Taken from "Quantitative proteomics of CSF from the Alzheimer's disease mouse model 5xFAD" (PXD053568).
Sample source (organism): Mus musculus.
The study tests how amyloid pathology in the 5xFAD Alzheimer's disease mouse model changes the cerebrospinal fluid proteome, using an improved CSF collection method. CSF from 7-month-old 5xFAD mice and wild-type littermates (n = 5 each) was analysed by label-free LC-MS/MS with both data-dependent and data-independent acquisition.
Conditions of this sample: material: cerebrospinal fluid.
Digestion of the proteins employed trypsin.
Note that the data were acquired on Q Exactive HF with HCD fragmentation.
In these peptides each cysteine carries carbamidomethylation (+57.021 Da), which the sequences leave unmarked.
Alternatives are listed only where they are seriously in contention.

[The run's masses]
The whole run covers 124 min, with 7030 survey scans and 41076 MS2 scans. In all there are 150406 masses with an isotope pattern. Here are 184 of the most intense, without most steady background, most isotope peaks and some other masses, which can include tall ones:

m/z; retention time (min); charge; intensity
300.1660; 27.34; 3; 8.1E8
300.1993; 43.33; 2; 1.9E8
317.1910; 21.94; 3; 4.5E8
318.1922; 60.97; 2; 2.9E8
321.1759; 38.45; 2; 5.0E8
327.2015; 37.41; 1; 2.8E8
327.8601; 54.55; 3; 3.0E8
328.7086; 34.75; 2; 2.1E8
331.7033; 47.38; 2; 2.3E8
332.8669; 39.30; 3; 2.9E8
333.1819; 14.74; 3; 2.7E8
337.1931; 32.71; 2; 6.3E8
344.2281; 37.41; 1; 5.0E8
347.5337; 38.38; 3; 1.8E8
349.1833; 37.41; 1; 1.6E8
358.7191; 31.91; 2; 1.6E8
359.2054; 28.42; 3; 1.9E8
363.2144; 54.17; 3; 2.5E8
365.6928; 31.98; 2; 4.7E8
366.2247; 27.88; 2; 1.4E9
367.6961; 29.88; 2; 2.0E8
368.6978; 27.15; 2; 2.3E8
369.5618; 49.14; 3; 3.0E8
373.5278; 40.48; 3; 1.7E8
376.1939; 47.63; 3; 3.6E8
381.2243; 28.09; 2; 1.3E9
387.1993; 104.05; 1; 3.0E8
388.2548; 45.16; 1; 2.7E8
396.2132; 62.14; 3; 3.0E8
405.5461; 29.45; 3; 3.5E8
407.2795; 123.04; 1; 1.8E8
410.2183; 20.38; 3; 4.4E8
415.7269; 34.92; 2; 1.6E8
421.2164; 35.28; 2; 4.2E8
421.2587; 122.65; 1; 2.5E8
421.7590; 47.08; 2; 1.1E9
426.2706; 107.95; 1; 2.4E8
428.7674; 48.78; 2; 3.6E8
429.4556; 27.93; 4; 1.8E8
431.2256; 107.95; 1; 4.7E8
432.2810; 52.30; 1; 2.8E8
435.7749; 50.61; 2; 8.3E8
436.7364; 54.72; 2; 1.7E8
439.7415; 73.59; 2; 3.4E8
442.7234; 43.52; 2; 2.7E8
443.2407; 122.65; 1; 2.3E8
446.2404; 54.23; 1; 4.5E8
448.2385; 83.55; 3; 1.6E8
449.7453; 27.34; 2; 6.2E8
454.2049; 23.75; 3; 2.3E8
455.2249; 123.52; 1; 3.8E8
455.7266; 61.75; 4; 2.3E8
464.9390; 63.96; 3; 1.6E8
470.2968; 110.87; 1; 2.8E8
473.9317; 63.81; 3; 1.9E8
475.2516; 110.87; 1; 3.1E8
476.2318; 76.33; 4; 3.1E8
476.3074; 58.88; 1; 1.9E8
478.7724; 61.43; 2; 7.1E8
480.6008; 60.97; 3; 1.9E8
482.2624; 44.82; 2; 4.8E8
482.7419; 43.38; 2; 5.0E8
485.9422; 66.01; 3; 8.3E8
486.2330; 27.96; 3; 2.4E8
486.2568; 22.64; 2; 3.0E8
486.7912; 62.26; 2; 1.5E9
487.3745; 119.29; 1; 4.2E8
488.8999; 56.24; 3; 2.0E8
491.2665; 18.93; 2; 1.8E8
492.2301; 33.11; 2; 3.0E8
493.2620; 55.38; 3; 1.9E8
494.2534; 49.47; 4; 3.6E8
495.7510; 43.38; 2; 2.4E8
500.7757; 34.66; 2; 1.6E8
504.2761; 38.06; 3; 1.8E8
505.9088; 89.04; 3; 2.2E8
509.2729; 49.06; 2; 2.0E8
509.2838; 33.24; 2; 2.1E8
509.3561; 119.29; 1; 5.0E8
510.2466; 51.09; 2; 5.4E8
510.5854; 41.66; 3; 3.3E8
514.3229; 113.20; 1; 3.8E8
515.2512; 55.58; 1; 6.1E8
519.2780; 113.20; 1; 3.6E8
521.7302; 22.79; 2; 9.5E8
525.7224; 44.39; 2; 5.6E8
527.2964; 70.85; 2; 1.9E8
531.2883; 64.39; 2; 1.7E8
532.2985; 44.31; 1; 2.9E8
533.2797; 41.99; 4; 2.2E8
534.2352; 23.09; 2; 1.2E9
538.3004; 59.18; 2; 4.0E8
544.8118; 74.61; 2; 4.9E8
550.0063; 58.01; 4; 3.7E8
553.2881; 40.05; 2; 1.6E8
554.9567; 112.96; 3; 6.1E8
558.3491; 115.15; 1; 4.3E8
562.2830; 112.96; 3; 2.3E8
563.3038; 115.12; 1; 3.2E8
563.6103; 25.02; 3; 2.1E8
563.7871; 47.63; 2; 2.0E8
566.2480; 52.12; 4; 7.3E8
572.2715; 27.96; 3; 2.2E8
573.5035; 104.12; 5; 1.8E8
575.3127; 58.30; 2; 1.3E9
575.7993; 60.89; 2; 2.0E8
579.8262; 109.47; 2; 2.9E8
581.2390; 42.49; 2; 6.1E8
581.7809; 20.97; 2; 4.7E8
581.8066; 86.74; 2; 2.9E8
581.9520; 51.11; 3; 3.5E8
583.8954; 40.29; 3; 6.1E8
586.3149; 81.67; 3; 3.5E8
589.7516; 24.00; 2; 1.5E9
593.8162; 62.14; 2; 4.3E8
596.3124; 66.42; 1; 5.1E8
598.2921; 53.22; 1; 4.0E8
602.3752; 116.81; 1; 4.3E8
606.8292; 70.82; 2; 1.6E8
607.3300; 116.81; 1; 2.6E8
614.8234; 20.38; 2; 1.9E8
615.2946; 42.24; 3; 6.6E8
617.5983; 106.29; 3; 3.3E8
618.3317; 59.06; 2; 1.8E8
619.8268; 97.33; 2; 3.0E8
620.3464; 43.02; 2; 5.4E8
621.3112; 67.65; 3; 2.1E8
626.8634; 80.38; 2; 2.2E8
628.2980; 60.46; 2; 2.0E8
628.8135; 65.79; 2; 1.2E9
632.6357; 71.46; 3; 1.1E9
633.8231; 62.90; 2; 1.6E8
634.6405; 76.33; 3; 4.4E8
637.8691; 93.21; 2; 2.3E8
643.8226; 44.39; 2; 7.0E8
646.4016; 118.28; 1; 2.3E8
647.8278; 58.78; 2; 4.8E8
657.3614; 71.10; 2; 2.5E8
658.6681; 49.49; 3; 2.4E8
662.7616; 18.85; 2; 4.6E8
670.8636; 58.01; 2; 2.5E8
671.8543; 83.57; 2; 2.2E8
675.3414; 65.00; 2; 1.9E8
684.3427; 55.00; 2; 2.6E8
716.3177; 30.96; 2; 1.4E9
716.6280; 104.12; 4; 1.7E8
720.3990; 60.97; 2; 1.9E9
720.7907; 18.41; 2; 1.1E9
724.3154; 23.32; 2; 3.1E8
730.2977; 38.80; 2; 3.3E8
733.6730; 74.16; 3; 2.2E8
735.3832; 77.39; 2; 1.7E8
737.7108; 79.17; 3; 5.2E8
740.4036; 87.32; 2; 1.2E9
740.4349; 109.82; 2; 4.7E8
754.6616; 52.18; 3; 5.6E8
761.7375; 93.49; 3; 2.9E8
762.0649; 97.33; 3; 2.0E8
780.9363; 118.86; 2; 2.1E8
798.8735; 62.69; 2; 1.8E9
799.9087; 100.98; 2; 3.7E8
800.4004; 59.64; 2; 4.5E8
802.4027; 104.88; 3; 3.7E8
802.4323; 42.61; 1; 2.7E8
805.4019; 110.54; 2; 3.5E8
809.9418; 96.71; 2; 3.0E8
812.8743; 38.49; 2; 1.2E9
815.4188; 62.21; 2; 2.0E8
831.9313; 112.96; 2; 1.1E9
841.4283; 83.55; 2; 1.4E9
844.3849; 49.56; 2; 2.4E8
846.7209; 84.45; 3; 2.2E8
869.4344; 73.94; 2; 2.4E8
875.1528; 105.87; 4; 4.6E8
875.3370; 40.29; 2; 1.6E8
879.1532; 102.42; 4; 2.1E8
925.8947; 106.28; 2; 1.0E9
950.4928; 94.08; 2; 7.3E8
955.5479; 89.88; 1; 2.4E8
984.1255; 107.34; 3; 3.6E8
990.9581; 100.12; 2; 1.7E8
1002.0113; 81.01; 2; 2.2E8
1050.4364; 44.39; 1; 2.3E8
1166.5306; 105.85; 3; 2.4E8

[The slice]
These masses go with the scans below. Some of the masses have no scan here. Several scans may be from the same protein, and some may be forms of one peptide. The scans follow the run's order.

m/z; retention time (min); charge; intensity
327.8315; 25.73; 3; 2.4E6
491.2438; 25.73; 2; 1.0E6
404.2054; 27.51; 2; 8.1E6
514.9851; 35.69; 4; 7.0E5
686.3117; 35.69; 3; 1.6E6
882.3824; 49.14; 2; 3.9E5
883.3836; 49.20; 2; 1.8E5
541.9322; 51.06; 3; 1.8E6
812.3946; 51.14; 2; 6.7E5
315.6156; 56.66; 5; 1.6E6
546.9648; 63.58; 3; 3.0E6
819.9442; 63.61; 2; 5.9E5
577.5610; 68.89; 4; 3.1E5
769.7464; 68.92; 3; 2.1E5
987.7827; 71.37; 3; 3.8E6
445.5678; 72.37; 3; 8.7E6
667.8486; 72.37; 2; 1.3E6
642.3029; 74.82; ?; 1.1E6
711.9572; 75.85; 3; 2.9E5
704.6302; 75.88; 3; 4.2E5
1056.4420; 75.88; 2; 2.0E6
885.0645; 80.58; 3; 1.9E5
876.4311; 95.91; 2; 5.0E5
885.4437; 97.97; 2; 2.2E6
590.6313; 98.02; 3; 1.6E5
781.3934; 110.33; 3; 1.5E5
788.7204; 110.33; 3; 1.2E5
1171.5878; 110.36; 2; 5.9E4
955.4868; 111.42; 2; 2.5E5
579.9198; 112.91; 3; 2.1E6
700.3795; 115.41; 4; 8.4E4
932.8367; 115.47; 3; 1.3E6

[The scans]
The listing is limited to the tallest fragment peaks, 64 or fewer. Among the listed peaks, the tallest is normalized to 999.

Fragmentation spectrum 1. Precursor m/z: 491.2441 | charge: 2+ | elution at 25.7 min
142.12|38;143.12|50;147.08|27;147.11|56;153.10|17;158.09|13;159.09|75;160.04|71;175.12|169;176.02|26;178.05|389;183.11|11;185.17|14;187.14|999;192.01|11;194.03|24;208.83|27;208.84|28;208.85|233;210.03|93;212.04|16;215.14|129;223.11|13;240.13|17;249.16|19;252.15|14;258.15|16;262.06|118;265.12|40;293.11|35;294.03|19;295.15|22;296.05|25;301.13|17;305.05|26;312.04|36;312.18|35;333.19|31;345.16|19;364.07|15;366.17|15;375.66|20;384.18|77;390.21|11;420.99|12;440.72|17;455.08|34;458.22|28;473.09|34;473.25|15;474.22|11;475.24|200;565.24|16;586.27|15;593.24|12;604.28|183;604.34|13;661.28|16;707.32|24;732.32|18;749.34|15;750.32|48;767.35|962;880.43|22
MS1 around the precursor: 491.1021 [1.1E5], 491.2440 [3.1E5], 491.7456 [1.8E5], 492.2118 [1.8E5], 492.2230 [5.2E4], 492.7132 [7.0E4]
Marked peaks: [(175.12, "y1"), (312.18, "y2"), (475.24, "y3"), (604.28, "y4"), (767.35, "y5"), (384.18, "y5^2"), (880.43, "y6"), (440.72, "y6^2"), (215.14, "b2"), (158.09, "y1-17"), (295.15, "y2-17"), (458.22, "y3-17"), (586.27, "y4-18"), (749.34, "y5-18"), (750.32, "y5-17"), (375.66, "y5-17^2"), (187.14, "a2"), (265.12, "YE-28 internal"), (293.11, "YE internal"), (301.13, "YH internal"), (593.24, "YEYH internal")]
Proposed peptide: TIYEYHR
Match probability: 0.99
From: Plexin domain-containing protein 2 (Plxdc2, Q9DC11)

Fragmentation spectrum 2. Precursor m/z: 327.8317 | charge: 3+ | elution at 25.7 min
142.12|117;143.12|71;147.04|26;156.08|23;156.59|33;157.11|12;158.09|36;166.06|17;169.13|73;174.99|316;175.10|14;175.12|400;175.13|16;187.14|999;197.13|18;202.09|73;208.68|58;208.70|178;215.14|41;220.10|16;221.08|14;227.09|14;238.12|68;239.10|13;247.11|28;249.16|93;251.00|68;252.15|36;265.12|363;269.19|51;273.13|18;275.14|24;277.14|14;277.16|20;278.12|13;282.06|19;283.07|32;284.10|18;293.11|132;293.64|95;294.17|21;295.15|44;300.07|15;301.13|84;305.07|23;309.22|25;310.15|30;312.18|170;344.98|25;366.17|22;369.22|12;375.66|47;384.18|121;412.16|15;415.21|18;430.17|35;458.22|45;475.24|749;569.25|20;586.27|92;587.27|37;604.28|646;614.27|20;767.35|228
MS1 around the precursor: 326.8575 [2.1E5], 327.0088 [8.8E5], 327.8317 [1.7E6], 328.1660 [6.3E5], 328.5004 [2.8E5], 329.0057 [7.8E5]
The same neutral mass as scan 1, in a different charge state and at about the same time. The peaks in common include scan 1's b2, y1, y2, y3, y4, y5 and y5^2.
Marked peaks: [(175.12, "y1"), (312.18, "y2"), (156.59, "y2^2"), (475.24, "y3"), (238.12, "y3^2"), (604.28, "y4"), (767.35, "y5"), (384.18, "y5^2"), (215.14, "b2"), (157.11, "y1-18"), (158.09, "y1-17"), (294.17, "y2-18"), (295.15, "y2-17"), (458.22, "y3-17"), (586.27, "y4-18"), (293.64, "y4-18^2"), (375.66, "y5-17^2"), (197.13, "b2-18"), (187.14, "a2"), (249.16, "IY-28 internal"), (265.12, "YE-28 internal"), (273.13, "YH-28 internal"), (277.16, "IY internal"), (293.11, "YE internal"), (301.13, "YH internal"), (412.16, "EYH-18 internal"), (430.17, "EYH internal")]
Proposed peptide: TIYEYHR
Match probability: 0.99
From: Plexin domain-containing protein 2 (Plxdc2, Q9DC11)

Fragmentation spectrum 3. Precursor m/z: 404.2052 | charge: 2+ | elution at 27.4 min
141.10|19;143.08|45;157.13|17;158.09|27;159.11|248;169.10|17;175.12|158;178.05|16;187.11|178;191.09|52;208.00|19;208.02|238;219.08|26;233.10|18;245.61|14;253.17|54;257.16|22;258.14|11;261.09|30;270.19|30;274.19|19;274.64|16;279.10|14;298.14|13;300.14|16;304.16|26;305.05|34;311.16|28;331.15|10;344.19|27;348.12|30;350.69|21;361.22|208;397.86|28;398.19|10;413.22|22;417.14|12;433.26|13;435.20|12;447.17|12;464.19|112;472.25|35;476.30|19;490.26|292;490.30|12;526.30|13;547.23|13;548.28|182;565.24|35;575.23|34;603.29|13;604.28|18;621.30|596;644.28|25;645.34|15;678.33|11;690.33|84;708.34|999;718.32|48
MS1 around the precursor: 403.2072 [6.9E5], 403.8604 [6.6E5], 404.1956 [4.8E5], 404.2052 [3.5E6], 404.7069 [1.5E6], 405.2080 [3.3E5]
Marked peaks: [(175.12, "y1"), (274.19, "y2"), (361.22, "y3"), (490.26, "y4"), (621.30, "y5"), (311.16, "y5^2"), (708.34, "y6"), (187.11, "b2"), (158.09, "y1-17"), (257.16, "y2-17"), (344.19, "y3-17"), (472.25, "y4-18"), (603.29, "y5-18"), (604.28, "y5-17"), (690.33, "y6-18"), (169.10, "b2-18"), (300.14, "b3-18"), (159.11, "a2"), (191.09, "SM-28 internal"), (219.08, "SM internal"), (233.10, "ME-28 internal"), (261.09, "ME internal"), (348.12, "SME internal")]
Proposed peptide: VSMESVR
Match probability: 0.99
From: Alpha-2-macroglobulin-P (A2m, Q6GQT1)

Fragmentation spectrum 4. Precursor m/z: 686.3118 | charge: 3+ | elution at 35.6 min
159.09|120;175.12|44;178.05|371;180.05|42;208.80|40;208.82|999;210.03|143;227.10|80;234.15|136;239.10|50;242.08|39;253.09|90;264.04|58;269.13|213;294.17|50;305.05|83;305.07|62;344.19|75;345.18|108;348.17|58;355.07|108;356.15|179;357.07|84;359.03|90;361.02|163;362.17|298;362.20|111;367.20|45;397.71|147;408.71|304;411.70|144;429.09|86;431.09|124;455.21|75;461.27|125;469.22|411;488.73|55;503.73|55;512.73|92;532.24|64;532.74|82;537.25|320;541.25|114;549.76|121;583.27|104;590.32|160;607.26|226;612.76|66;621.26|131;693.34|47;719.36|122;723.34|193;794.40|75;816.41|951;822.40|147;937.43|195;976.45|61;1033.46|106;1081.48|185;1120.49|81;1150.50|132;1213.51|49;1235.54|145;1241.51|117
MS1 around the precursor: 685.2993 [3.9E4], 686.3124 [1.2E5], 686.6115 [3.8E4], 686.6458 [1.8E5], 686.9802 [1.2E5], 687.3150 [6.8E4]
Marked peaks: [(234.15, "y2"), (362.20, "y3"), (461.27, "y4"), (590.32, "y5"), (719.36, "y6"), (816.41, "y7"), (408.71, "y7^2"), (976.45, "y8"), (488.73, "y8^2"), (1033.46, "y9"), (1120.49, "y10"), (294.17, "b2"), (537.25, "b4"), (269.13, "b4^2"), (723.34, "b5"), (362.17, "b5^2"), (822.40, "b6"), (411.70, "b6^2"), (937.43, "b7"), (469.22, "b7^2"), (512.73, "b8^2"), (1081.48, "b9"), (541.25, "b9^2"), (1241.51, "b10"), (621.26, "b10^2"), (344.19, "y3-18"), (345.18, "y3-17"), (503.73, "b8-18^2"), (532.24, "b9-18^2"), (227.10, "PE internal"), (356.15, "PEE internal"), (455.21, "PEEV internal"), (583.27, "PEEVQ internal"), (159.09, "Imm-W"), (532.74, "b9-18^2 iso1")]
Proposed peptide: HRQDWVDSGCPEEVQSK
Match probability: 0.99
From: Plexin domain-containing protein 2 (Plxdc2, Q9DC11)

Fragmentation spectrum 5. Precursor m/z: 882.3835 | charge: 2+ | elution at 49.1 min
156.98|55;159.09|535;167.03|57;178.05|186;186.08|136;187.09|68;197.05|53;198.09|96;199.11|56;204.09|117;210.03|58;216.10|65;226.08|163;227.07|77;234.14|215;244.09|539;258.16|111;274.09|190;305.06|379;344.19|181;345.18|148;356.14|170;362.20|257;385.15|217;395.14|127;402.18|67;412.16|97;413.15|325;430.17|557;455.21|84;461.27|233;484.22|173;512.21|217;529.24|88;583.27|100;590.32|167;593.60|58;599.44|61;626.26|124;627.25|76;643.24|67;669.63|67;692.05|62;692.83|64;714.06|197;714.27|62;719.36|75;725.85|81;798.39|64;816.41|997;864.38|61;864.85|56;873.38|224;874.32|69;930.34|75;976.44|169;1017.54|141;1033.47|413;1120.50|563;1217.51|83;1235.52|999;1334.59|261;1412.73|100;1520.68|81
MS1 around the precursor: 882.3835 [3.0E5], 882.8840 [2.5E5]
Relative to scan 4, this peptide measures about 293.16 Da lighter. The peaks in common include that scan's y3, y4, y5, y6, y7, y8, y9 and y10. Shifted by that mass: scan 4's b4 to 244.09 (b2 here), b5 to 430.17 (b3 here), b6 to 529.24 (b4 here).
Marked peaks: [(234.14, "y2"), (362.20, "y3"), (461.27, "y4"), (590.32, "y5"), (719.36, "y6"), (816.41, "y7"), (976.44, "y8"), (1033.47, "y9"), (1120.50, "y10"), (1235.52, "y11"), (1334.59, "y12"), (1520.68, "y13"), (244.09, "b2"), (430.17, "b3"), (529.24, "b4"), (344.19, "y3-18"), (345.18, "y3-17"), (798.39, "y7-18"), (1217.51, "y11-18"), (226.08, "b2-18"), (227.07, "b2-17"), (412.16, "b3-18"), (413.15, "b3-17"), (512.21, "b4-17"), (626.26, "b5-18"), (714.27, "b6-17"), (930.34, "b8-18"), (216.10, "a2"), (402.18, "a3"), (873.38, "prec-18^2"), (356.14, "PEE internal"), (455.21, "PEEV internal"), (583.27, "PEEVQ internal"), (159.09, "Imm-W")]
Proposed peptide: QDWVDSGCPEEVQSK
Match probability: 0.99
From: Plexin domain-containing protein 2 (Plxdc2, Q9DC11)

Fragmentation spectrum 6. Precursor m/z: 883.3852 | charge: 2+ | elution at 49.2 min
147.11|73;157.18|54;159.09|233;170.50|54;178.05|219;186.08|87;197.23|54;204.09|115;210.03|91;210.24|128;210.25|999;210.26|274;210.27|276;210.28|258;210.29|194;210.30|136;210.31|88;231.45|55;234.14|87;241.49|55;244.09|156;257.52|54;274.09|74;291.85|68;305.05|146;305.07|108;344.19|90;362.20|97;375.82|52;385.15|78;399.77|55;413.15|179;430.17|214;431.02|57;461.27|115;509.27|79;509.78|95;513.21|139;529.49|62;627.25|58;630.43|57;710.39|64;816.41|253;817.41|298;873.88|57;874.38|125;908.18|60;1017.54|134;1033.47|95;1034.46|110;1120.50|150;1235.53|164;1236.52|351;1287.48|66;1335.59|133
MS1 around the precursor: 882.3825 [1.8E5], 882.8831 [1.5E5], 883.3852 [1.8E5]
Marked peaks: [(147.11, "y1"), (234.14, "y2"), (362.20, "y3"), (461.27, "y4"), (816.41, "y7"), (1033.47, "y9"), (1120.50, "y10"), (1235.53, "y11"), (244.09, "b2"), (430.17, "b3"), (344.19, "y3-18"), (413.15, "b3-17"), (159.09, "Imm-W"), (817.41, "y7 iso1"), (1034.46, "y9 iso1"), (1236.52, "y11 iso1")]
Proposed peptide: QDWVDSGCPEEVQSK selected as M+2
Match probability: 0.99
From: Plexin domain-containing protein 2 (Plxdc2, Q9DC11)

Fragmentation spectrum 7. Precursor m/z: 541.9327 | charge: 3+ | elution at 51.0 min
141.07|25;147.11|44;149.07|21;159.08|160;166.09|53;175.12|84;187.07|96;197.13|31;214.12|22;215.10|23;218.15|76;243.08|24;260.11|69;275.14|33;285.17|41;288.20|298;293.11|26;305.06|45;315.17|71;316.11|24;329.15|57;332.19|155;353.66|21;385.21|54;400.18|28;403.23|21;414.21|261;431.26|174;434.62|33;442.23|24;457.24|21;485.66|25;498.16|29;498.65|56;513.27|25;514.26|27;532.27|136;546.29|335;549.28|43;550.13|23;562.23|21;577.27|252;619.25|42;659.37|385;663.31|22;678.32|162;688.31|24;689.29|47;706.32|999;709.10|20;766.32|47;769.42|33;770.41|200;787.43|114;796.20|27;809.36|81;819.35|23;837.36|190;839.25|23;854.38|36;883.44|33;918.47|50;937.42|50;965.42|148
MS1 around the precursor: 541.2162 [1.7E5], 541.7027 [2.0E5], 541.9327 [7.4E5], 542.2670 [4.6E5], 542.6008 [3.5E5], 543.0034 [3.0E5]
Marked peaks: [(147.11, "y1"), (218.15, "y2"), (332.19, "y3"), (431.26, "y4"), (546.29, "y5"), (659.37, "y6"), (787.43, "y7"), (918.47, "y8"), (285.17, "b2"), (414.21, "b3"), (577.27, "b4"), (706.32, "b5"), (353.66, "b5^2"), (837.36, "b6"), (965.42, "b7"), (315.17, "y3-17"), (769.42, "y7-18"), (770.41, "y7-17"), (385.21, "y7-18^2"), (688.31, "b5-18"), (689.29, "b5-17"), (819.35, "b6-18"), (549.28, "a4"), (678.32, "a5"), (809.36, "a6"), (937.42, "a7"), (214.12, "VN internal"), (215.10, "DV internal"), (260.11, "MQ internal"), (293.11, "EY internal"), (329.15, "DVN internal"), (400.18, "DVNA internal"), (442.23, "LDVN internal")]
Proposed peptide: RQEYEMQLDVNAK
Match probability: 0.99
From: Alpha-2-macroglobulin-P (A2m, Q6GQT1)

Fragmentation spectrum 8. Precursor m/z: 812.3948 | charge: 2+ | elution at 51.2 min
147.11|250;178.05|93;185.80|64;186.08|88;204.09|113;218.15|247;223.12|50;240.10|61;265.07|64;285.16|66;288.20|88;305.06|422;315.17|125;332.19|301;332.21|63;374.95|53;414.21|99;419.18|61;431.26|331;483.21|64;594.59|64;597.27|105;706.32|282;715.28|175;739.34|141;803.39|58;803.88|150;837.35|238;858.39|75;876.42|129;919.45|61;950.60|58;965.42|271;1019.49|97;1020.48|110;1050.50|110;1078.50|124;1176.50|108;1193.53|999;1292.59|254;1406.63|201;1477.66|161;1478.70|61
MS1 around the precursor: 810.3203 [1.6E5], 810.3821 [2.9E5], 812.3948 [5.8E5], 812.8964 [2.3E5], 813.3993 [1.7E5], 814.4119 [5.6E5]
The same neutral mass as scan 7, at another charge and at about the same time. The peaks in common include that scan's b3, b5, b6, b7, y1, y2, y3 and y4.
Marked peaks: [(147.11, "y1"), (218.15, "y2"), (332.19, "y3"), (431.26, "y4"), (414.21, "b3"), (706.32, "b5"), (837.35, "b6"), (419.18, "b6^2"), (965.42, "b7"), (483.21, "b7^2"), (1078.50, "b8"), (1193.53, "b9"), (597.27, "b9^2"), (1292.59, "b10"), (1406.63, "b11"), (1477.66, "b12"), (739.34, "b12^2"), (315.17, "y3-17"), (1176.50, "b9-17"), (1050.50, "a8"), (803.39, "prec-18^2"), (803.88, "prec-17^2"), (285.16, "VNA internal")]
Proposed peptide: RQEYEMQLDVNAK
Match probability: 0.99
From: Alpha-2-macroglobulin-P (A2m, Q6GQT1)

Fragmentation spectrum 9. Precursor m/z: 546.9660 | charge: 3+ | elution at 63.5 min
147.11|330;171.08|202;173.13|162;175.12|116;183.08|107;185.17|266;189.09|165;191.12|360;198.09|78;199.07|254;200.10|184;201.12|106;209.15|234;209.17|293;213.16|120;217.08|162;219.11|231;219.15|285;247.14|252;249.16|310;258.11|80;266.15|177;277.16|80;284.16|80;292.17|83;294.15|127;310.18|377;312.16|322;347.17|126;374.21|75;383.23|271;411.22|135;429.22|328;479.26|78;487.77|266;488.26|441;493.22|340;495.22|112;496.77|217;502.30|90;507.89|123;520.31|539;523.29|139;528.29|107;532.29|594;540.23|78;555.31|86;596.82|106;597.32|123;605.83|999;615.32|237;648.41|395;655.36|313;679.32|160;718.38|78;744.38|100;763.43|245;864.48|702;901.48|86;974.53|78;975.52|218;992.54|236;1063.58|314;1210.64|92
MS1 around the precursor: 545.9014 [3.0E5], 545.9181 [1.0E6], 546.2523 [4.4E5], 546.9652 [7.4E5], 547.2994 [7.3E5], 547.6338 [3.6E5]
Marked peaks: [(147.11, "y1"), (310.18, "y2"), (520.31, "y4"), (648.41, "y5"), (763.43, "y6"), (864.48, "y7"), (992.54, "y8"), (496.77, "y8^2"), (1063.58, "y9"), (532.29, "y9^2"), (1210.64, "y10"), (605.83, "y10^2"), (655.36, "y11^2"), (217.08, "b2"), (292.17, "y2-18"), (502.30, "y4-18"), (974.53, "y8-18"), (975.52, "y8-17"), (487.77, "y8-18^2"), (488.26, "y8-17^2"), (523.29, "y9-18^2"), (596.82, "y10-18^2"), (597.32, "y10-17^2"), (199.07, "b2-18"), (312.16, "b3-18"), (411.22, "b4-18"), (189.09, "a2"), (173.13, "SL-28 internal"), (185.17, "LV-28 internal"), (191.12, "FA-28 internal"), (200.10, "AQ internal"), (201.12, "SL internal"), (213.16, "LV internal"), (219.11, "FA internal"), (219.15, "VF-28 internal"), (247.14, "VF internal"), (249.16, "IY-28 internal"), (277.16, "IY internal"), (347.17, "FAQ internal"), (374.21, "PIY internal")]
Proposed peptide: ESLVFAQTDKPIYK
Match probability: 0.99
From: Alpha-2-macroglobulin-P (A2m, Q6GQT1)

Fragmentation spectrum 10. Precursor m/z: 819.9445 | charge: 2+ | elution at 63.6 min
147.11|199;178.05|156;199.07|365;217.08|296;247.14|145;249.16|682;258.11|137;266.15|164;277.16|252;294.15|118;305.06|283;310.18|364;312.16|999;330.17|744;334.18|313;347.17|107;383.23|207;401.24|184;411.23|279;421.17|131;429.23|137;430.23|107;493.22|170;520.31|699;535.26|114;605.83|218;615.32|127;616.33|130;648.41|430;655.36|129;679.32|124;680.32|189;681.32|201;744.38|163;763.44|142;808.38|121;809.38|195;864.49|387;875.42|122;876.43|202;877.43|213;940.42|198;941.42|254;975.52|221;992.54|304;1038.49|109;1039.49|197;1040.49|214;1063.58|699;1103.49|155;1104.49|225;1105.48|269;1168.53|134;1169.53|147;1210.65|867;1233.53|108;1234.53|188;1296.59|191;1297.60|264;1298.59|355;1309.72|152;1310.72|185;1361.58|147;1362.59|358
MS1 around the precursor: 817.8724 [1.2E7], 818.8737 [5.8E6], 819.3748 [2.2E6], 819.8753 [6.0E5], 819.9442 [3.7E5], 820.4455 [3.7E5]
Same neutral mass as scan 9, at another charge and at about the same time. The peaks in common include that scan's y5, y6, y7, y8, y9, y10, y10^2 and y11^2.
Marked peaks: [(147.11, "y1"), (310.18, "y2"), (520.31, "y4"), (648.41, "y5"), (763.44, "y6"), (864.49, "y7"), (992.54, "y8"), (1063.58, "y9"), (1210.65, "y10"), (605.83, "y10^2"), (1309.72, "y11"), (655.36, "y11^2"), (217.08, "b2"), (330.17, "b3"), (429.23, "b4"), (975.52, "y8-17"), (199.07, "b2-18"), (312.16, "b3-18"), (411.23, "b4-18"), (401.24, "a4"), (247.14, "VF internal"), (249.16, "IY-28 internal"), (277.16, "IY internal"), (347.17, "FAQ internal"), (1310.72, "y11 iso1")]
Proposed peptide: ESLVFAQTDKPIYK
Match probability: 0.99
From: Alpha-2-macroglobulin-P (A2m, Q6GQT1)

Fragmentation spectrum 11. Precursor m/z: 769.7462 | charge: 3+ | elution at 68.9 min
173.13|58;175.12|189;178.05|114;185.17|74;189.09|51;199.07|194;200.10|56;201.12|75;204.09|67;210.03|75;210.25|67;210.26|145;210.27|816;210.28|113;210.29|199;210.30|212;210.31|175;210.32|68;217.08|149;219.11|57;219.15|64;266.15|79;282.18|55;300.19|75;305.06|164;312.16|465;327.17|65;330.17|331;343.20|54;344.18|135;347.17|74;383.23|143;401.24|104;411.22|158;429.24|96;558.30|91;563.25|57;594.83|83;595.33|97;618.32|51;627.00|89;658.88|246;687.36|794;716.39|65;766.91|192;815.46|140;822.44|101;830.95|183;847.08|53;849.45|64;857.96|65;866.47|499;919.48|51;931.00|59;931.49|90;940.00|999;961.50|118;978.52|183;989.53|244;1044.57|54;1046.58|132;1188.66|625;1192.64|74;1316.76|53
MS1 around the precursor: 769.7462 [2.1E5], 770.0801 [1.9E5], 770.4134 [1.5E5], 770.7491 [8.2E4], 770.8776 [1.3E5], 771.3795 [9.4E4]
Relative to scan 9, the neutral mass is about 668.34 Da heavier. Recurring here: that scan's b2. Shifted by that mass, divided by the ion's charge: scan 9's y1 to 815.46 (y7 here), y2 to 978.52 (y8 here), y4 to 1188.66 (y10 here), y5 to 1316.76 (y11 here), y8^2 to 830.95 (y14^2 here).
Marked peaks: [(175.12, "y1"), (687.36, "y6"), (344.18, "y6^2"), (815.46, "y7"), (978.52, "y8"), (1188.66, "y10"), (594.83, "y10^2"), (1316.76, "y11"), (658.88, "y11^2"), (716.39, "y12^2"), (766.91, "y13^2"), (830.95, "y14^2"), (866.47, "y15^2"), (940.00, "y16^2"), (989.53, "y17^2"), (217.08, "b2"), (330.17, "b3"), (429.24, "b4"), (961.50, "y8-17"), (857.96, "y15-17^2"), (931.00, "y16-18^2"), (931.49, "y16-17^2"), (199.07, "b2-18"), (312.16, "b3-18"), (411.22, "b4-18"), (558.30, "b5-18"), (189.09, "a2"), (401.24, "a4"), (173.13, "SL-28 internal"), (200.10, "AQ internal"), (201.12, "SL internal"), (219.11, "FA internal"), (282.18, "SLV-18 internal"), (300.19, "SLV internal"), (347.17, "FAQ internal"), (595.33, "y10^2 iso1")]
Proposed peptide: ESLVFAQTDKPIYKPGQMVR
Match probability: 0.99
From: Alpha-2-macroglobulin-P (A2m, Q6GQT1)

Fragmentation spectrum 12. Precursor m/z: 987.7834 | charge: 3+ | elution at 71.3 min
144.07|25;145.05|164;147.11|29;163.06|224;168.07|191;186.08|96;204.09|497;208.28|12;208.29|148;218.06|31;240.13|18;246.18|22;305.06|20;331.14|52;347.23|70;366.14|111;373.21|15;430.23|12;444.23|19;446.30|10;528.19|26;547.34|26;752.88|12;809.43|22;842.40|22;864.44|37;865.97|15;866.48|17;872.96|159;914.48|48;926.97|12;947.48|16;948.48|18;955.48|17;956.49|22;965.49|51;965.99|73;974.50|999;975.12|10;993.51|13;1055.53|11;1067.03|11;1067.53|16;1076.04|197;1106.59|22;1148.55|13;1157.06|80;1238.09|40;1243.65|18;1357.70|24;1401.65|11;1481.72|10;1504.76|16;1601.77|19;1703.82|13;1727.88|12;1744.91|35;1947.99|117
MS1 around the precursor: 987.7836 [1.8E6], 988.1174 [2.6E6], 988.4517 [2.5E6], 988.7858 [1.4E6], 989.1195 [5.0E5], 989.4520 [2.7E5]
Marked peaks: [(147.11, "y1"), (246.18, "y2"), (347.23, "y3"), (446.30, "y4"), (547.34, "y5"), (218.06, "b2"), (331.14, "b3"), (444.23, "b4"), (842.40, "b7"), (955.48, "b8"), (1481.72, "b13-18"), (144.07, "ox HexNAc fragment"), (168.07, "ox HexNAc-2H2O"), (186.08, "ox HexNAc-H2O"), (204.09, "ox HexNAc"), (366.14, "ox HexHexNAc"), (528.19, "ox Hex2HexNAc"), (872.96, "Y0^2"), (974.50, "Y1^2"), (1076.04, "Y2^2"), (1157.06, "Y3^2"), (1238.09, "Y4^2"), (1744.91, "Y0"), (1947.99, "Y1")]
Proposed peptide: GCLLFNHLN(HexNAc2Hex5)ETVTVK
Match probability: 0.90
From: Alpha-2-macroglobulin-P (A2m, Q6GQT1)

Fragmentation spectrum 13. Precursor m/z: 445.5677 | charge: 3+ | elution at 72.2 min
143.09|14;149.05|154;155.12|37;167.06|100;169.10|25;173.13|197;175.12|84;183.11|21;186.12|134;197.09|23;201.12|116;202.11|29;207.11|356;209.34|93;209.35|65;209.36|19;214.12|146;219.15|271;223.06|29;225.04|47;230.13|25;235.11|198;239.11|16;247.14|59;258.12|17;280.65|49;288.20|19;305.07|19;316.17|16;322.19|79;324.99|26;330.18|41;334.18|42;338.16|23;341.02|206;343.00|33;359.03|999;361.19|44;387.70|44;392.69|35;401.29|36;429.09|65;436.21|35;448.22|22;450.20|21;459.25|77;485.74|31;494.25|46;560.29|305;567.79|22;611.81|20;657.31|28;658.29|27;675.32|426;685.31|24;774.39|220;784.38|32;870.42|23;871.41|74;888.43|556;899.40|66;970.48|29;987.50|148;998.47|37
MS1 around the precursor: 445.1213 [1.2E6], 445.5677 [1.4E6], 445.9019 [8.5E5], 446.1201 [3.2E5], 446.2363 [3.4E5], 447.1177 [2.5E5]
Marked peaks: [(175.12, "y1"), (322.19, "y2"), (459.25, "y3"), (230.13, "y3^2"), (560.29, "y4"), (280.65, "y4^2"), (675.32, "y5"), (338.16, "y5^2"), (774.39, "y6"), (387.70, "y6^2"), (888.43, "y7"), (987.50, "y8"), (494.25, "y8^2"), (567.79, "y9^2"), (201.12, "b2"), (657.31, "y5-18"), (658.29, "y5-17"), (870.42, "y7-18"), (871.41, "y7-17"), (436.21, "y7-17^2"), (970.48, "y8-17"), (485.74, "y8-17^2"), (183.11, "b2-18"), (330.18, "b3-18"), (173.13, "a2"), (186.12, "VN-28 internal"), (207.11, "SF-28 internal"), (214.12, "VN internal"), (219.15, "FV-28 internal"), (235.11, "SF internal"), (239.11, "TH internal"), (247.14, "FV internal"), (316.17, "SFV-18 internal"), (334.18, "SFV internal"), (361.19, "FVN internal"), (448.22, "SFVN internal")]
Proposed peptide: LSFVNVDTHFR
Match probability: 0.99
From: Alpha-2-macroglobulin-P (A2m, Q6GQT1)

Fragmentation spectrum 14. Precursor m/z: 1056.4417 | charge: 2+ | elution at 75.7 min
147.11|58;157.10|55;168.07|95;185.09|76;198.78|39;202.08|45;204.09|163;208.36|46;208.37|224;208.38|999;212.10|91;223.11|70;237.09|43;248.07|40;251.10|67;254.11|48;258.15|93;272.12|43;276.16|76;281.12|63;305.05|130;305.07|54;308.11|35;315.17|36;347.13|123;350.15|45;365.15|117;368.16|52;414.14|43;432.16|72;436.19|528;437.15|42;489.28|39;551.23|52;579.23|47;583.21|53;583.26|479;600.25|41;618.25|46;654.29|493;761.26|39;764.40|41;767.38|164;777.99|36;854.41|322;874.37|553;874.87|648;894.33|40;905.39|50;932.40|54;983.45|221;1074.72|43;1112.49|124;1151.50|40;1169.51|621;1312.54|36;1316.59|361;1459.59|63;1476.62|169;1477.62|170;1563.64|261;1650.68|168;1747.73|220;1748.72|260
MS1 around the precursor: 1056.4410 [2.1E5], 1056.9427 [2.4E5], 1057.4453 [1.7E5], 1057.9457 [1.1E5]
Marked peaks: [(147.11, "y1"), (276.16, "y2"), (436.19, "y3"), (583.26, "y4"), (654.29, "y5"), (767.38, "y6"), (854.41, "y7"), (983.45, "y8"), (1112.49, "y9"), (1169.51, "y10"), (1316.59, "y11"), (1476.62, "y12"), (1563.64, "y13"), (1650.68, "y14"), (1747.73, "y15"), (874.37, "y15^2"), (251.10, "b2"), (365.15, "b3"), (258.15, "y2-18"), (1151.50, "y10-18"), (1459.59, "y12-17"), (347.13, "b3-18"), (618.25, "b6-18"), (223.11, "a2"), (157.10, "PS-28 internal"), (185.09, "PS internal"), (202.08, "SN internal"), (212.10, "NP internal"), (248.07, "SC internal"), (254.11, "PSS-18 internal"), (272.12, "PSS internal"), (308.11, "CF internal"), (432.16, "PSSC internal"), (437.15, "FCE internal"), (579.23, "PSSCF internal"), (874.87, "y15^2 iso1"), (1477.62, "y12 iso1"), (1748.72, "y15 iso1")]
Proposed peptide: YSNPSSCFGEESLAFCEK
Match probability: 0.99
From: Alpha-2-macroglobulin-P (A2m, Q6GQT1)

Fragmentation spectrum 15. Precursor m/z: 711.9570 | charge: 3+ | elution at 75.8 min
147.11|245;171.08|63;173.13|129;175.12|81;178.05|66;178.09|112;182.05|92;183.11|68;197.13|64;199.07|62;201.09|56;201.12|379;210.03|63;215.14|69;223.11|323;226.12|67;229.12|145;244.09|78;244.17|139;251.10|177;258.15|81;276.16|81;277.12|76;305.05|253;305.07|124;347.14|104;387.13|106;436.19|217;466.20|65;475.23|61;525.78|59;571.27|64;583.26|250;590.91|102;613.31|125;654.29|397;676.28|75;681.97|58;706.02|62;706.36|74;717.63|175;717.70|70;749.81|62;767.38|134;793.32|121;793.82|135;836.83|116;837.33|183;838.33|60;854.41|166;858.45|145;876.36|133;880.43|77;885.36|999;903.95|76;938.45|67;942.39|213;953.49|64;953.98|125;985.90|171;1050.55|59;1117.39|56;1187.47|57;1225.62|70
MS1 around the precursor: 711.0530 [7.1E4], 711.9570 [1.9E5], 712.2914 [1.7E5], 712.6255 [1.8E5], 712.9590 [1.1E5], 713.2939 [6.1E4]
Compared with scan 14, this peptide measures about 21.98 Da heavier. Shared peaks include that scan's b2, y1, y2, y3, y4, y5, y6 and y7. Shifted by that mass, divided by the ion's charge: scan 14's y15^2 to 885.36.
Marked peaks: [(147.11, "y1"), (276.16, "y2"), (436.19, "y3"), (583.26, "y4"), (654.29, "y5"), (767.38, "y6"), (854.41, "y7"), (749.81, "y12^2"), (793.32, "y13^2"), (836.83, "y14^2"), (885.36, "y15^2"), (942.39, "y16^2"), (985.90, "y17^2"), (251.10, "b2"), (258.15, "y2-18"), (876.36, "y15-18^2"), (347.14, "b3-18"), (223.11, "a2"), (173.13, "SL-28 internal"), (183.11, "SL-18 internal"), (201.12, "SL internal"), (793.82, "y13^2 iso1"), (837.33, "y14^2 iso1")]
Proposed peptide: YSNPSSCFGEESLAFCEK + a sodium ion in place of a proton (+21.982 Da) (site open)
Match probability: 0.90
From: Alpha-2-macroglobulin-P (A2m, Q6GQT1)

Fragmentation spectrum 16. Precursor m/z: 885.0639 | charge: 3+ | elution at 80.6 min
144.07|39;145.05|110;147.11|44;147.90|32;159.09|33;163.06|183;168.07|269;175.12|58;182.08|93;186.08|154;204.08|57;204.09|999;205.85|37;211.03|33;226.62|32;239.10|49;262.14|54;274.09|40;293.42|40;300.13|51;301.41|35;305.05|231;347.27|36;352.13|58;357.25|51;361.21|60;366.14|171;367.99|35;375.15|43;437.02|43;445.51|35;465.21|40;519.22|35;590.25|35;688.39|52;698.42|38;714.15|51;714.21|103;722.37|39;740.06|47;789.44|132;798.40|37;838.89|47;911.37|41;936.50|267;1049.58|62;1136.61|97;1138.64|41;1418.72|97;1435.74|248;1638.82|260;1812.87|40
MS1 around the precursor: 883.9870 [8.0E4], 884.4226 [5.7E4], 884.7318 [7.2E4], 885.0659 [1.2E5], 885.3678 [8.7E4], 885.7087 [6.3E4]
Marked peaks: [(147.11, "y1"), (262.14, "y2"), (361.21, "y3"), (688.39, "y6"), (789.44, "y7"), (936.50, "y8"), (1049.58, "y9"), (1136.61, "y10"), (300.13, "b3"), (144.07, "ox HexNAc fragment"), (168.07, "ox HexNAc-2H2O"), (186.08, "ox HexNAc-H2O"), (204.09, "ox HexNAc"), (366.14, "ox HexHexNAc"), (1435.74, "Y0"), (1638.82, "Y1")]
Proposed peptide: GN(HexNAc2Hex5)QSLFTDLVVDK selected as M+1
Match probability: 0.90
From: Alpha-2-macroglobulin-P (A2m, Q6GQT1)

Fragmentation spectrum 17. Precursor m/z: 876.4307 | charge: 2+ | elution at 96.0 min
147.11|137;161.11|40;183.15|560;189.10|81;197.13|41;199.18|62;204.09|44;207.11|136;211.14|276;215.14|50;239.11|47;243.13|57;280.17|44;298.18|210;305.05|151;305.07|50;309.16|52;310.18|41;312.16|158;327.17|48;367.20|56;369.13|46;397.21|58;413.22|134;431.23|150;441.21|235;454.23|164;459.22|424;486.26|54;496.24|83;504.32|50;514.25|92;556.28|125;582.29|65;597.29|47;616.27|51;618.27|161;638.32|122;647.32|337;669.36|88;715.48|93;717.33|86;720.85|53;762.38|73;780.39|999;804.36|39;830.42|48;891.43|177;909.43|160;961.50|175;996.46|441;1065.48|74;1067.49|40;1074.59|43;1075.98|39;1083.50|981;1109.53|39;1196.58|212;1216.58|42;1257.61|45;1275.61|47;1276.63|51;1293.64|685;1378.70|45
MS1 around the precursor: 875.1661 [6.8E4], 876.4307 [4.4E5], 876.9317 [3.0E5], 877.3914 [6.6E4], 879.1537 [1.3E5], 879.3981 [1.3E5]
Marked peaks: [(147.11, "y1"), (310.18, "y2"), (397.21, "y3"), (454.23, "y4"), (582.29, "y5"), (780.39, "y7"), (909.43, "y8"), (996.46, "y9"), (1083.50, "y10"), (1196.58, "y11"), (1293.64, "y12"), (647.32, "y12^2"), (720.85, "y13^2"), (312.16, "b3"), (459.22, "b4"), (556.28, "b5"), (669.36, "b6"), (762.38, "y7-18"), (891.43, "y8-18"), (1065.48, "y10-18"), (638.32, "y12-18^2"), (207.11, "b2-18"), (441.21, "b4-18"), (197.13, "a2"), (431.23, "a4"), (183.15, "PL-28 internal"), (211.14, "PL internal"), (280.17, "PLS-18 internal"), (298.18, "PLS internal"), (309.16, "PTQ-18 internal"), (327.17, "PTQ internal"), (514.25, "PLSSE internal")]
Proposed peptide: (pyro)-QLSFPLSSEPTQGSYK
Match probability: 0.99
From: Alpha-2-macroglobulin-P (A2m, Q6GQT1)

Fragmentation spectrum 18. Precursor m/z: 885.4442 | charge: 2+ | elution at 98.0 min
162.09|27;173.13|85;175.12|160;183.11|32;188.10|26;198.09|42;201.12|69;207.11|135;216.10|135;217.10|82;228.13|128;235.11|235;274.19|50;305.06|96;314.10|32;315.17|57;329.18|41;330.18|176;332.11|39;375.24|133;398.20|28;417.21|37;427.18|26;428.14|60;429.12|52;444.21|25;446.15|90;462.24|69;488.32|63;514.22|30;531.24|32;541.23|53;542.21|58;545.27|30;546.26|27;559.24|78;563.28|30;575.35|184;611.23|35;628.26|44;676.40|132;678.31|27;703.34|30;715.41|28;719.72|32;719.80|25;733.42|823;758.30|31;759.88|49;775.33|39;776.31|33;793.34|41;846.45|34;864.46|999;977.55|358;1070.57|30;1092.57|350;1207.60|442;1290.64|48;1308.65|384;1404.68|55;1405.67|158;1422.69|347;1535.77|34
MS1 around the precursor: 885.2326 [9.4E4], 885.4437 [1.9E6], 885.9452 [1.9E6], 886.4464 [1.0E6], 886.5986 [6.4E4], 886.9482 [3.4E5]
Marked peaks: [(175.12, "y1"), (274.19, "y2"), (375.24, "y3"), (488.32, "y4"), (575.35, "y5"), (676.40, "y6"), (733.42, "y7"), (864.46, "y8"), (977.55, "y9"), (1092.57, "y10"), (1207.60, "y11"), (1308.65, "y12"), (1422.69, "y13"), (1535.77, "y14"), (235.11, "b2"), (462.24, "b4"), (563.28, "b5"), (678.31, "b6"), (793.34, "b7"), (715.41, "y7-18"), (846.45, "y8-18"), (1290.64, "y12-18"), (1404.68, "y13-18"), (1405.67, "y13-17"), (759.88, "y14-17^2"), (217.10, "b2-18"), (330.18, "b3-18"), (545.27, "b5-18"), (546.26, "b5-17"), (775.33, "b7-18"), (776.31, "b7-17"), (207.11, "a2"), (173.13, "SI-28 internal"), (183.11, "SI-18 internal"), (188.10, "NT-28 internal"), (198.09, "NT-18 internal"), (201.12, "SI internal"), (216.10, "NT internal"), (228.13, "IN internal"), (314.10, "TDD-18 internal"), (315.17, "SIN internal"), (329.18, "INT internal"), (332.11, "TDD internal"), (444.21, "INTD internal"), (446.15, "NTDD internal")]
Proposed peptide: FSINTDDIMGTSLTVR
Match probability: 0.99
From: Alpha-2-macroglobulin-P (A2m, Q6GQT1)

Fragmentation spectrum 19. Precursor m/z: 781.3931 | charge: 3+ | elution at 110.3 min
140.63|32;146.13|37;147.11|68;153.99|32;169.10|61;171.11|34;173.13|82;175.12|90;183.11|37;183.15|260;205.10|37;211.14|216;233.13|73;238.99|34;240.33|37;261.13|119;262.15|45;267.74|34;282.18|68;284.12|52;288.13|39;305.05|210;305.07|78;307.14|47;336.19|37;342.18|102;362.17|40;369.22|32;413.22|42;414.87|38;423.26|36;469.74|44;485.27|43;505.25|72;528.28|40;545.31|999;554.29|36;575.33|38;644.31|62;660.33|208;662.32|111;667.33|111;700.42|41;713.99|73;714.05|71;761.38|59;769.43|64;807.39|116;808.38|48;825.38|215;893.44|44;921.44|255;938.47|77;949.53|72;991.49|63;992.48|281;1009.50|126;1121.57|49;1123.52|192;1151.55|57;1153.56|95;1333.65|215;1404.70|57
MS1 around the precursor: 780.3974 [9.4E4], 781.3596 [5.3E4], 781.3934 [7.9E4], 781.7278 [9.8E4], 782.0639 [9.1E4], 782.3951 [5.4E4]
Marked peaks: [(175.12, "y1"), (262.15, "y2"), (545.31, "y5"), (660.33, "y6"), (807.39, "y7"), (921.44, "y8"), (992.48, "y9"), (1123.52, "y10"), (1333.65, "y12"), (667.33, "y12^2"), (1404.70, "y13"), (261.13, "b2"), (362.17, "b3"), (662.32, "b6"), (825.38, "b7"), (938.47, "b8"), (1009.50, "b9"), (528.28, "y5-17"), (644.31, "b6-18"), (761.38, "b7-64"), (991.49, "b9-18"), (233.13, "a2"), (169.10, "AP internal"), (183.15, "PL-28 internal"), (211.14, "PL internal"), (282.18, "IAP internal"), (342.18, "PLM internal"), (413.22, "APLM internal")]
Proposed peptide: M(ox)LTATQYIAPLMANFDPSVSR
Match probability: 0.99
From: Plexin domain-containing protein 2 (Plxdc2, Q9DC11)

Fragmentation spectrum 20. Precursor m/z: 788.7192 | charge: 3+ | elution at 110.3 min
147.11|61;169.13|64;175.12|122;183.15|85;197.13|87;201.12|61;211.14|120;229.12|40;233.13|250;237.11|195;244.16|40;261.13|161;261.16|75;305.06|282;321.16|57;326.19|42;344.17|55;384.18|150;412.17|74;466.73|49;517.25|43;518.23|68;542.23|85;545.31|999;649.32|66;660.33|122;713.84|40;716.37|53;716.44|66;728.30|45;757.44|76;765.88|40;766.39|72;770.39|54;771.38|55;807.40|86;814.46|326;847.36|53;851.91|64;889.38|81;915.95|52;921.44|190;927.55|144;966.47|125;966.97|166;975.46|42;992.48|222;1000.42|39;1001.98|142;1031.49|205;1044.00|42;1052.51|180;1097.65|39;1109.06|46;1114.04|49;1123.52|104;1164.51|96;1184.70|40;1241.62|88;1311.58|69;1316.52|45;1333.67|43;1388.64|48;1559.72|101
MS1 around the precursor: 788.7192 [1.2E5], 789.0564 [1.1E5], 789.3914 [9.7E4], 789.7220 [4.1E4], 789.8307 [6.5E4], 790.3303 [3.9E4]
Marked peaks: none made
Proposed peptide: unknown

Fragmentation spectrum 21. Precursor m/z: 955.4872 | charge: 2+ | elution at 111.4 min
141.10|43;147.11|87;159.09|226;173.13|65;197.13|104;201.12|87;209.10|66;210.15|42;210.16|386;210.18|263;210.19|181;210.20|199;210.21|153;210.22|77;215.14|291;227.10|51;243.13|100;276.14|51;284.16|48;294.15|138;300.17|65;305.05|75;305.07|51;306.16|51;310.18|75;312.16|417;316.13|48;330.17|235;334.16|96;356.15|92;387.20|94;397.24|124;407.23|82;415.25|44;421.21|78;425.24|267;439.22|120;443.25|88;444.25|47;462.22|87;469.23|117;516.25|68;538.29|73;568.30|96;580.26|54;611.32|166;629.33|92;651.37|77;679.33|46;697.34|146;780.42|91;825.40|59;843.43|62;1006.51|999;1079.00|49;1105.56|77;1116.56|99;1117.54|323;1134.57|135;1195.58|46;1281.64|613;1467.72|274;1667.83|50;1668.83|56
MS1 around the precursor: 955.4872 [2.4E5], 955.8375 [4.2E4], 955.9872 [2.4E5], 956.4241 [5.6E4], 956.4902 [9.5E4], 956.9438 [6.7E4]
Marked peaks: [(147.11, "y1"), (310.18, "y2"), (439.22, "y3"), (538.29, "y4"), (651.37, "y5"), (780.42, "y6"), (1006.51, "y8"), (1134.57, "y9"), (1281.64, "y10"), (1467.72, "y11"), (1667.83, "y13"), (243.13, "b2"), (330.17, "b3"), (443.25, "b4"), (629.33, "b5"), (421.21, "y3-18"), (1116.56, "y9-18"), (1117.54, "y9-17"), (312.16, "b3-18"), (425.24, "b4-18"), (611.32, "b5-18"), (215.14, "a2"), (415.25, "a4"), (173.13, "IS-28 internal"), (201.12, "IS internal"), (227.10, "PE internal"), (276.14, "FQ internal"), (300.17, "LW internal"), (306.16, "WF-28 internal"), (334.16, "WF internal"), (356.15, "PEE internal"), (387.20, "SLW internal"), (462.22, "WFQ internal"), (469.23, "PEEL internal"), (568.30, "PEELV internal"), (697.34, "PEELVE internal"), (159.09, "Imm-W"), (1668.83, "y13 iso1")]
Proposed peptide: EISLWFQPEELVEYK
Match probability: 0.99
From: Nucleoside diphosphate kinase A (Nme1, P15532)

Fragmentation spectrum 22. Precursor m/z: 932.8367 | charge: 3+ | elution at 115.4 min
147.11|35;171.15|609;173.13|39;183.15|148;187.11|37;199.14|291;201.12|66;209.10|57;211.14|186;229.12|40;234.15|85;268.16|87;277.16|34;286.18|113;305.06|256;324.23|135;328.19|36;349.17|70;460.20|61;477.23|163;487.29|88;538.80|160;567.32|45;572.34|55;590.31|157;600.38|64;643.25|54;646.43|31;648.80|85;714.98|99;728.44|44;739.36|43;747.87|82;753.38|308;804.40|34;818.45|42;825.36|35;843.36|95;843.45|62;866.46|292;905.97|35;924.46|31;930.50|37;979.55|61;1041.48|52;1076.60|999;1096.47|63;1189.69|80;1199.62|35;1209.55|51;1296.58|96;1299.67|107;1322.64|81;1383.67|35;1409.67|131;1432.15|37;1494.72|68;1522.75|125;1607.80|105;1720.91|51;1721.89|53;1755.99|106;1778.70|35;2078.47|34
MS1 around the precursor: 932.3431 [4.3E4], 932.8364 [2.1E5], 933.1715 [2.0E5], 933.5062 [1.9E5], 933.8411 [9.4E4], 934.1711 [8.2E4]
Marked peaks: [(147.11, "y1"), (234.15, "y2"), (349.17, "y3"), (477.23, "y4"), (590.31, "y5"), (753.38, "y6"), (866.46, "y7"), (979.55, "y8"), (1076.60, "y9"), (538.80, "y9^2"), (1189.69, "y10"), (1755.99, "y15"), (1199.62, "y20^2"), (1299.67, "y22^2"), (199.14, "b2"), (286.18, "b3"), (1494.72, "b13"), (747.87, "b13^2"), (1607.80, "b14"), (804.40, "b14^2"), (1720.91, "b15"), (460.20, "y4-17"), (268.16, "b3-18"), (739.36, "b7-18"), (171.15, "a2"), (173.13, "SL-28 internal"), (183.15, "PL-28 internal"), (187.11, "VS internal"), (201.12, "SL internal"), (211.14, "PL internal"), (229.12, "LD internal"), (277.16, "LY internal"), (324.23, "LIP internal"), (487.29, "PLLY internal"), (567.32, "PLNEL internal"), (600.38, "PLLYI internal"), (728.44, "PLLYIQ internal")]
Proposed peptide: VVSLDENFHPLNELIPLLYIQDSK
Match probability: 0.99
From: Alpha-2-macroglobulin-P (A2m, Q6GQT1)

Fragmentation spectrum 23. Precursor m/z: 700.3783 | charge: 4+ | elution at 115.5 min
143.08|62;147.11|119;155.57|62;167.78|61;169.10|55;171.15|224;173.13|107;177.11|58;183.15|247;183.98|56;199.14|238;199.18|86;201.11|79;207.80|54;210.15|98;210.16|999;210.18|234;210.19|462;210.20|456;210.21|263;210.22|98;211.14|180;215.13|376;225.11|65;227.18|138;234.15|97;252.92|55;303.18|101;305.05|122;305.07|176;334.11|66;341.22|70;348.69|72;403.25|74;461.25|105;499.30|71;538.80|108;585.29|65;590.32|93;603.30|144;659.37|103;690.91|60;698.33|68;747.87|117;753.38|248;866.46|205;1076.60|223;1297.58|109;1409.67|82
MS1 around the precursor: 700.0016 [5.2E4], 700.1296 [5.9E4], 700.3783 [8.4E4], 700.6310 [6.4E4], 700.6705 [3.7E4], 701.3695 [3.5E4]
Marked peaks: [(147.11, "y1"), (234.15, "y2"), (590.32, "y5"), (753.38, "y6"), (866.46, "y7"), (1076.60, "y9"), (538.80, "y9^2"), (199.14, "b2"), (747.87, "b13^2"), (171.15, "a2")]
Proposed peptide: VVSLDENFHPLNELIPLLYIQDSK selected as M+2
Match probability: 0.90
From: Alpha-2-macroglobulin-P (A2m, Q6GQT1)

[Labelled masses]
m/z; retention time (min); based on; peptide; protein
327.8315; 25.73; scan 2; TIYEYHR; Plxdc2
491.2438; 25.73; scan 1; TIYEYHR; Plxdc2
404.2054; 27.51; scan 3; VSMESVR; A2m
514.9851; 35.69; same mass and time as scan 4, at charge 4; HRQDWVDSGCPEEVQSK; Plxdc2
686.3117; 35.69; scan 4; HRQDWVDSGCPEEVQSK; Plxdc2
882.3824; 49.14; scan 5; QDWVDSGCPEEVQSK; Plxdc2
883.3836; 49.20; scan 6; QDWVDSGCPEEVQSK selected as M+2; Plxdc2
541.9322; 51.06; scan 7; RQEYEMQLDVNAK; A2m
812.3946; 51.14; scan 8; RQEYEMQLDVNAK; A2m
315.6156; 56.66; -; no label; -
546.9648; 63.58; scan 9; ESLVFAQTDKPIYK; A2m
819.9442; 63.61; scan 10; ESLVFAQTDKPIYK; A2m
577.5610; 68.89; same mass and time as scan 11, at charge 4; ESLVFAQTDKPIYKPGQMVR; A2m
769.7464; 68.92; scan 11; ESLVFAQTDKPIYKPGQMVR; A2m
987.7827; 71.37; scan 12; GCLLFNHLN(HexNAc2Hex5)ETVTVK; A2m
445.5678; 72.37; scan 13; LSFVNVDTHFR; A2m
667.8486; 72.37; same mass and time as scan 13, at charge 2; LSFVNVDTHFR; A2m
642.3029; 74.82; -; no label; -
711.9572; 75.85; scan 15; YSNPSSCFGEESLAFCEK plus a sodium ion in place of a proton (+21.982 Da), site not determined; A2m
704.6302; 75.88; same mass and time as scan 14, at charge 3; YSNPSSCFGEESLAFCEK; A2m
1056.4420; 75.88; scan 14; YSNPSSCFGEESLAFCEK; A2m
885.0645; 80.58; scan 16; GN(HexNAc2Hex5)QSLFTDLVVDK selected as M+1; A2m
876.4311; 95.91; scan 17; (pyro)-QLSFPLSSEPTQGSYK; A2m
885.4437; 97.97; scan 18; FSINTDDIMGTSLTVR; A2m
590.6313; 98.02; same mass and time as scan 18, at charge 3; FSINTDDIMGTSLTVR; A2m
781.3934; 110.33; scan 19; M(ox)LTATQYIAPLMANFDPSVSR; Plxdc2
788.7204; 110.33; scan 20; no label; -
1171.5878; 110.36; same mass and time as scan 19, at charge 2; M(ox)LTATQYIAPLMANFDPSVSR; Plxdc2
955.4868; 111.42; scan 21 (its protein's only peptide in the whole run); EISLWFQPEELVEYK; Nme1 (rests on one peptide)
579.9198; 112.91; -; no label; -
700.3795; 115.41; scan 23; VVSLDENFHPLNELIPLLYIQDSK selected as M+2; A2m
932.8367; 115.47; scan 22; VVSLDENFHPLNELIPLLYIQDSK; A2m

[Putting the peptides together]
- Scans 1, 2, 4, 5, 6 and 19: 4 peptides of Plexin domain-containing protein 2 (Plxdc2, Q9DC11). These scans cover residues 192-212, 300-306 and 362-378 of its 530 residues.
- Scans 3, 7, 8, 9, 10, 11, 12, 13, 14, 15, 16, 17, 18, 22 and 23: 11 peptides of Alpha-2-macroglobulin-P (A2m, Q6GQT1). These scans cover residues 54-88, 132-151, 154-177, 195-210, 278-295, 319-331, 356-366 and 413-428 of its 1474 residues.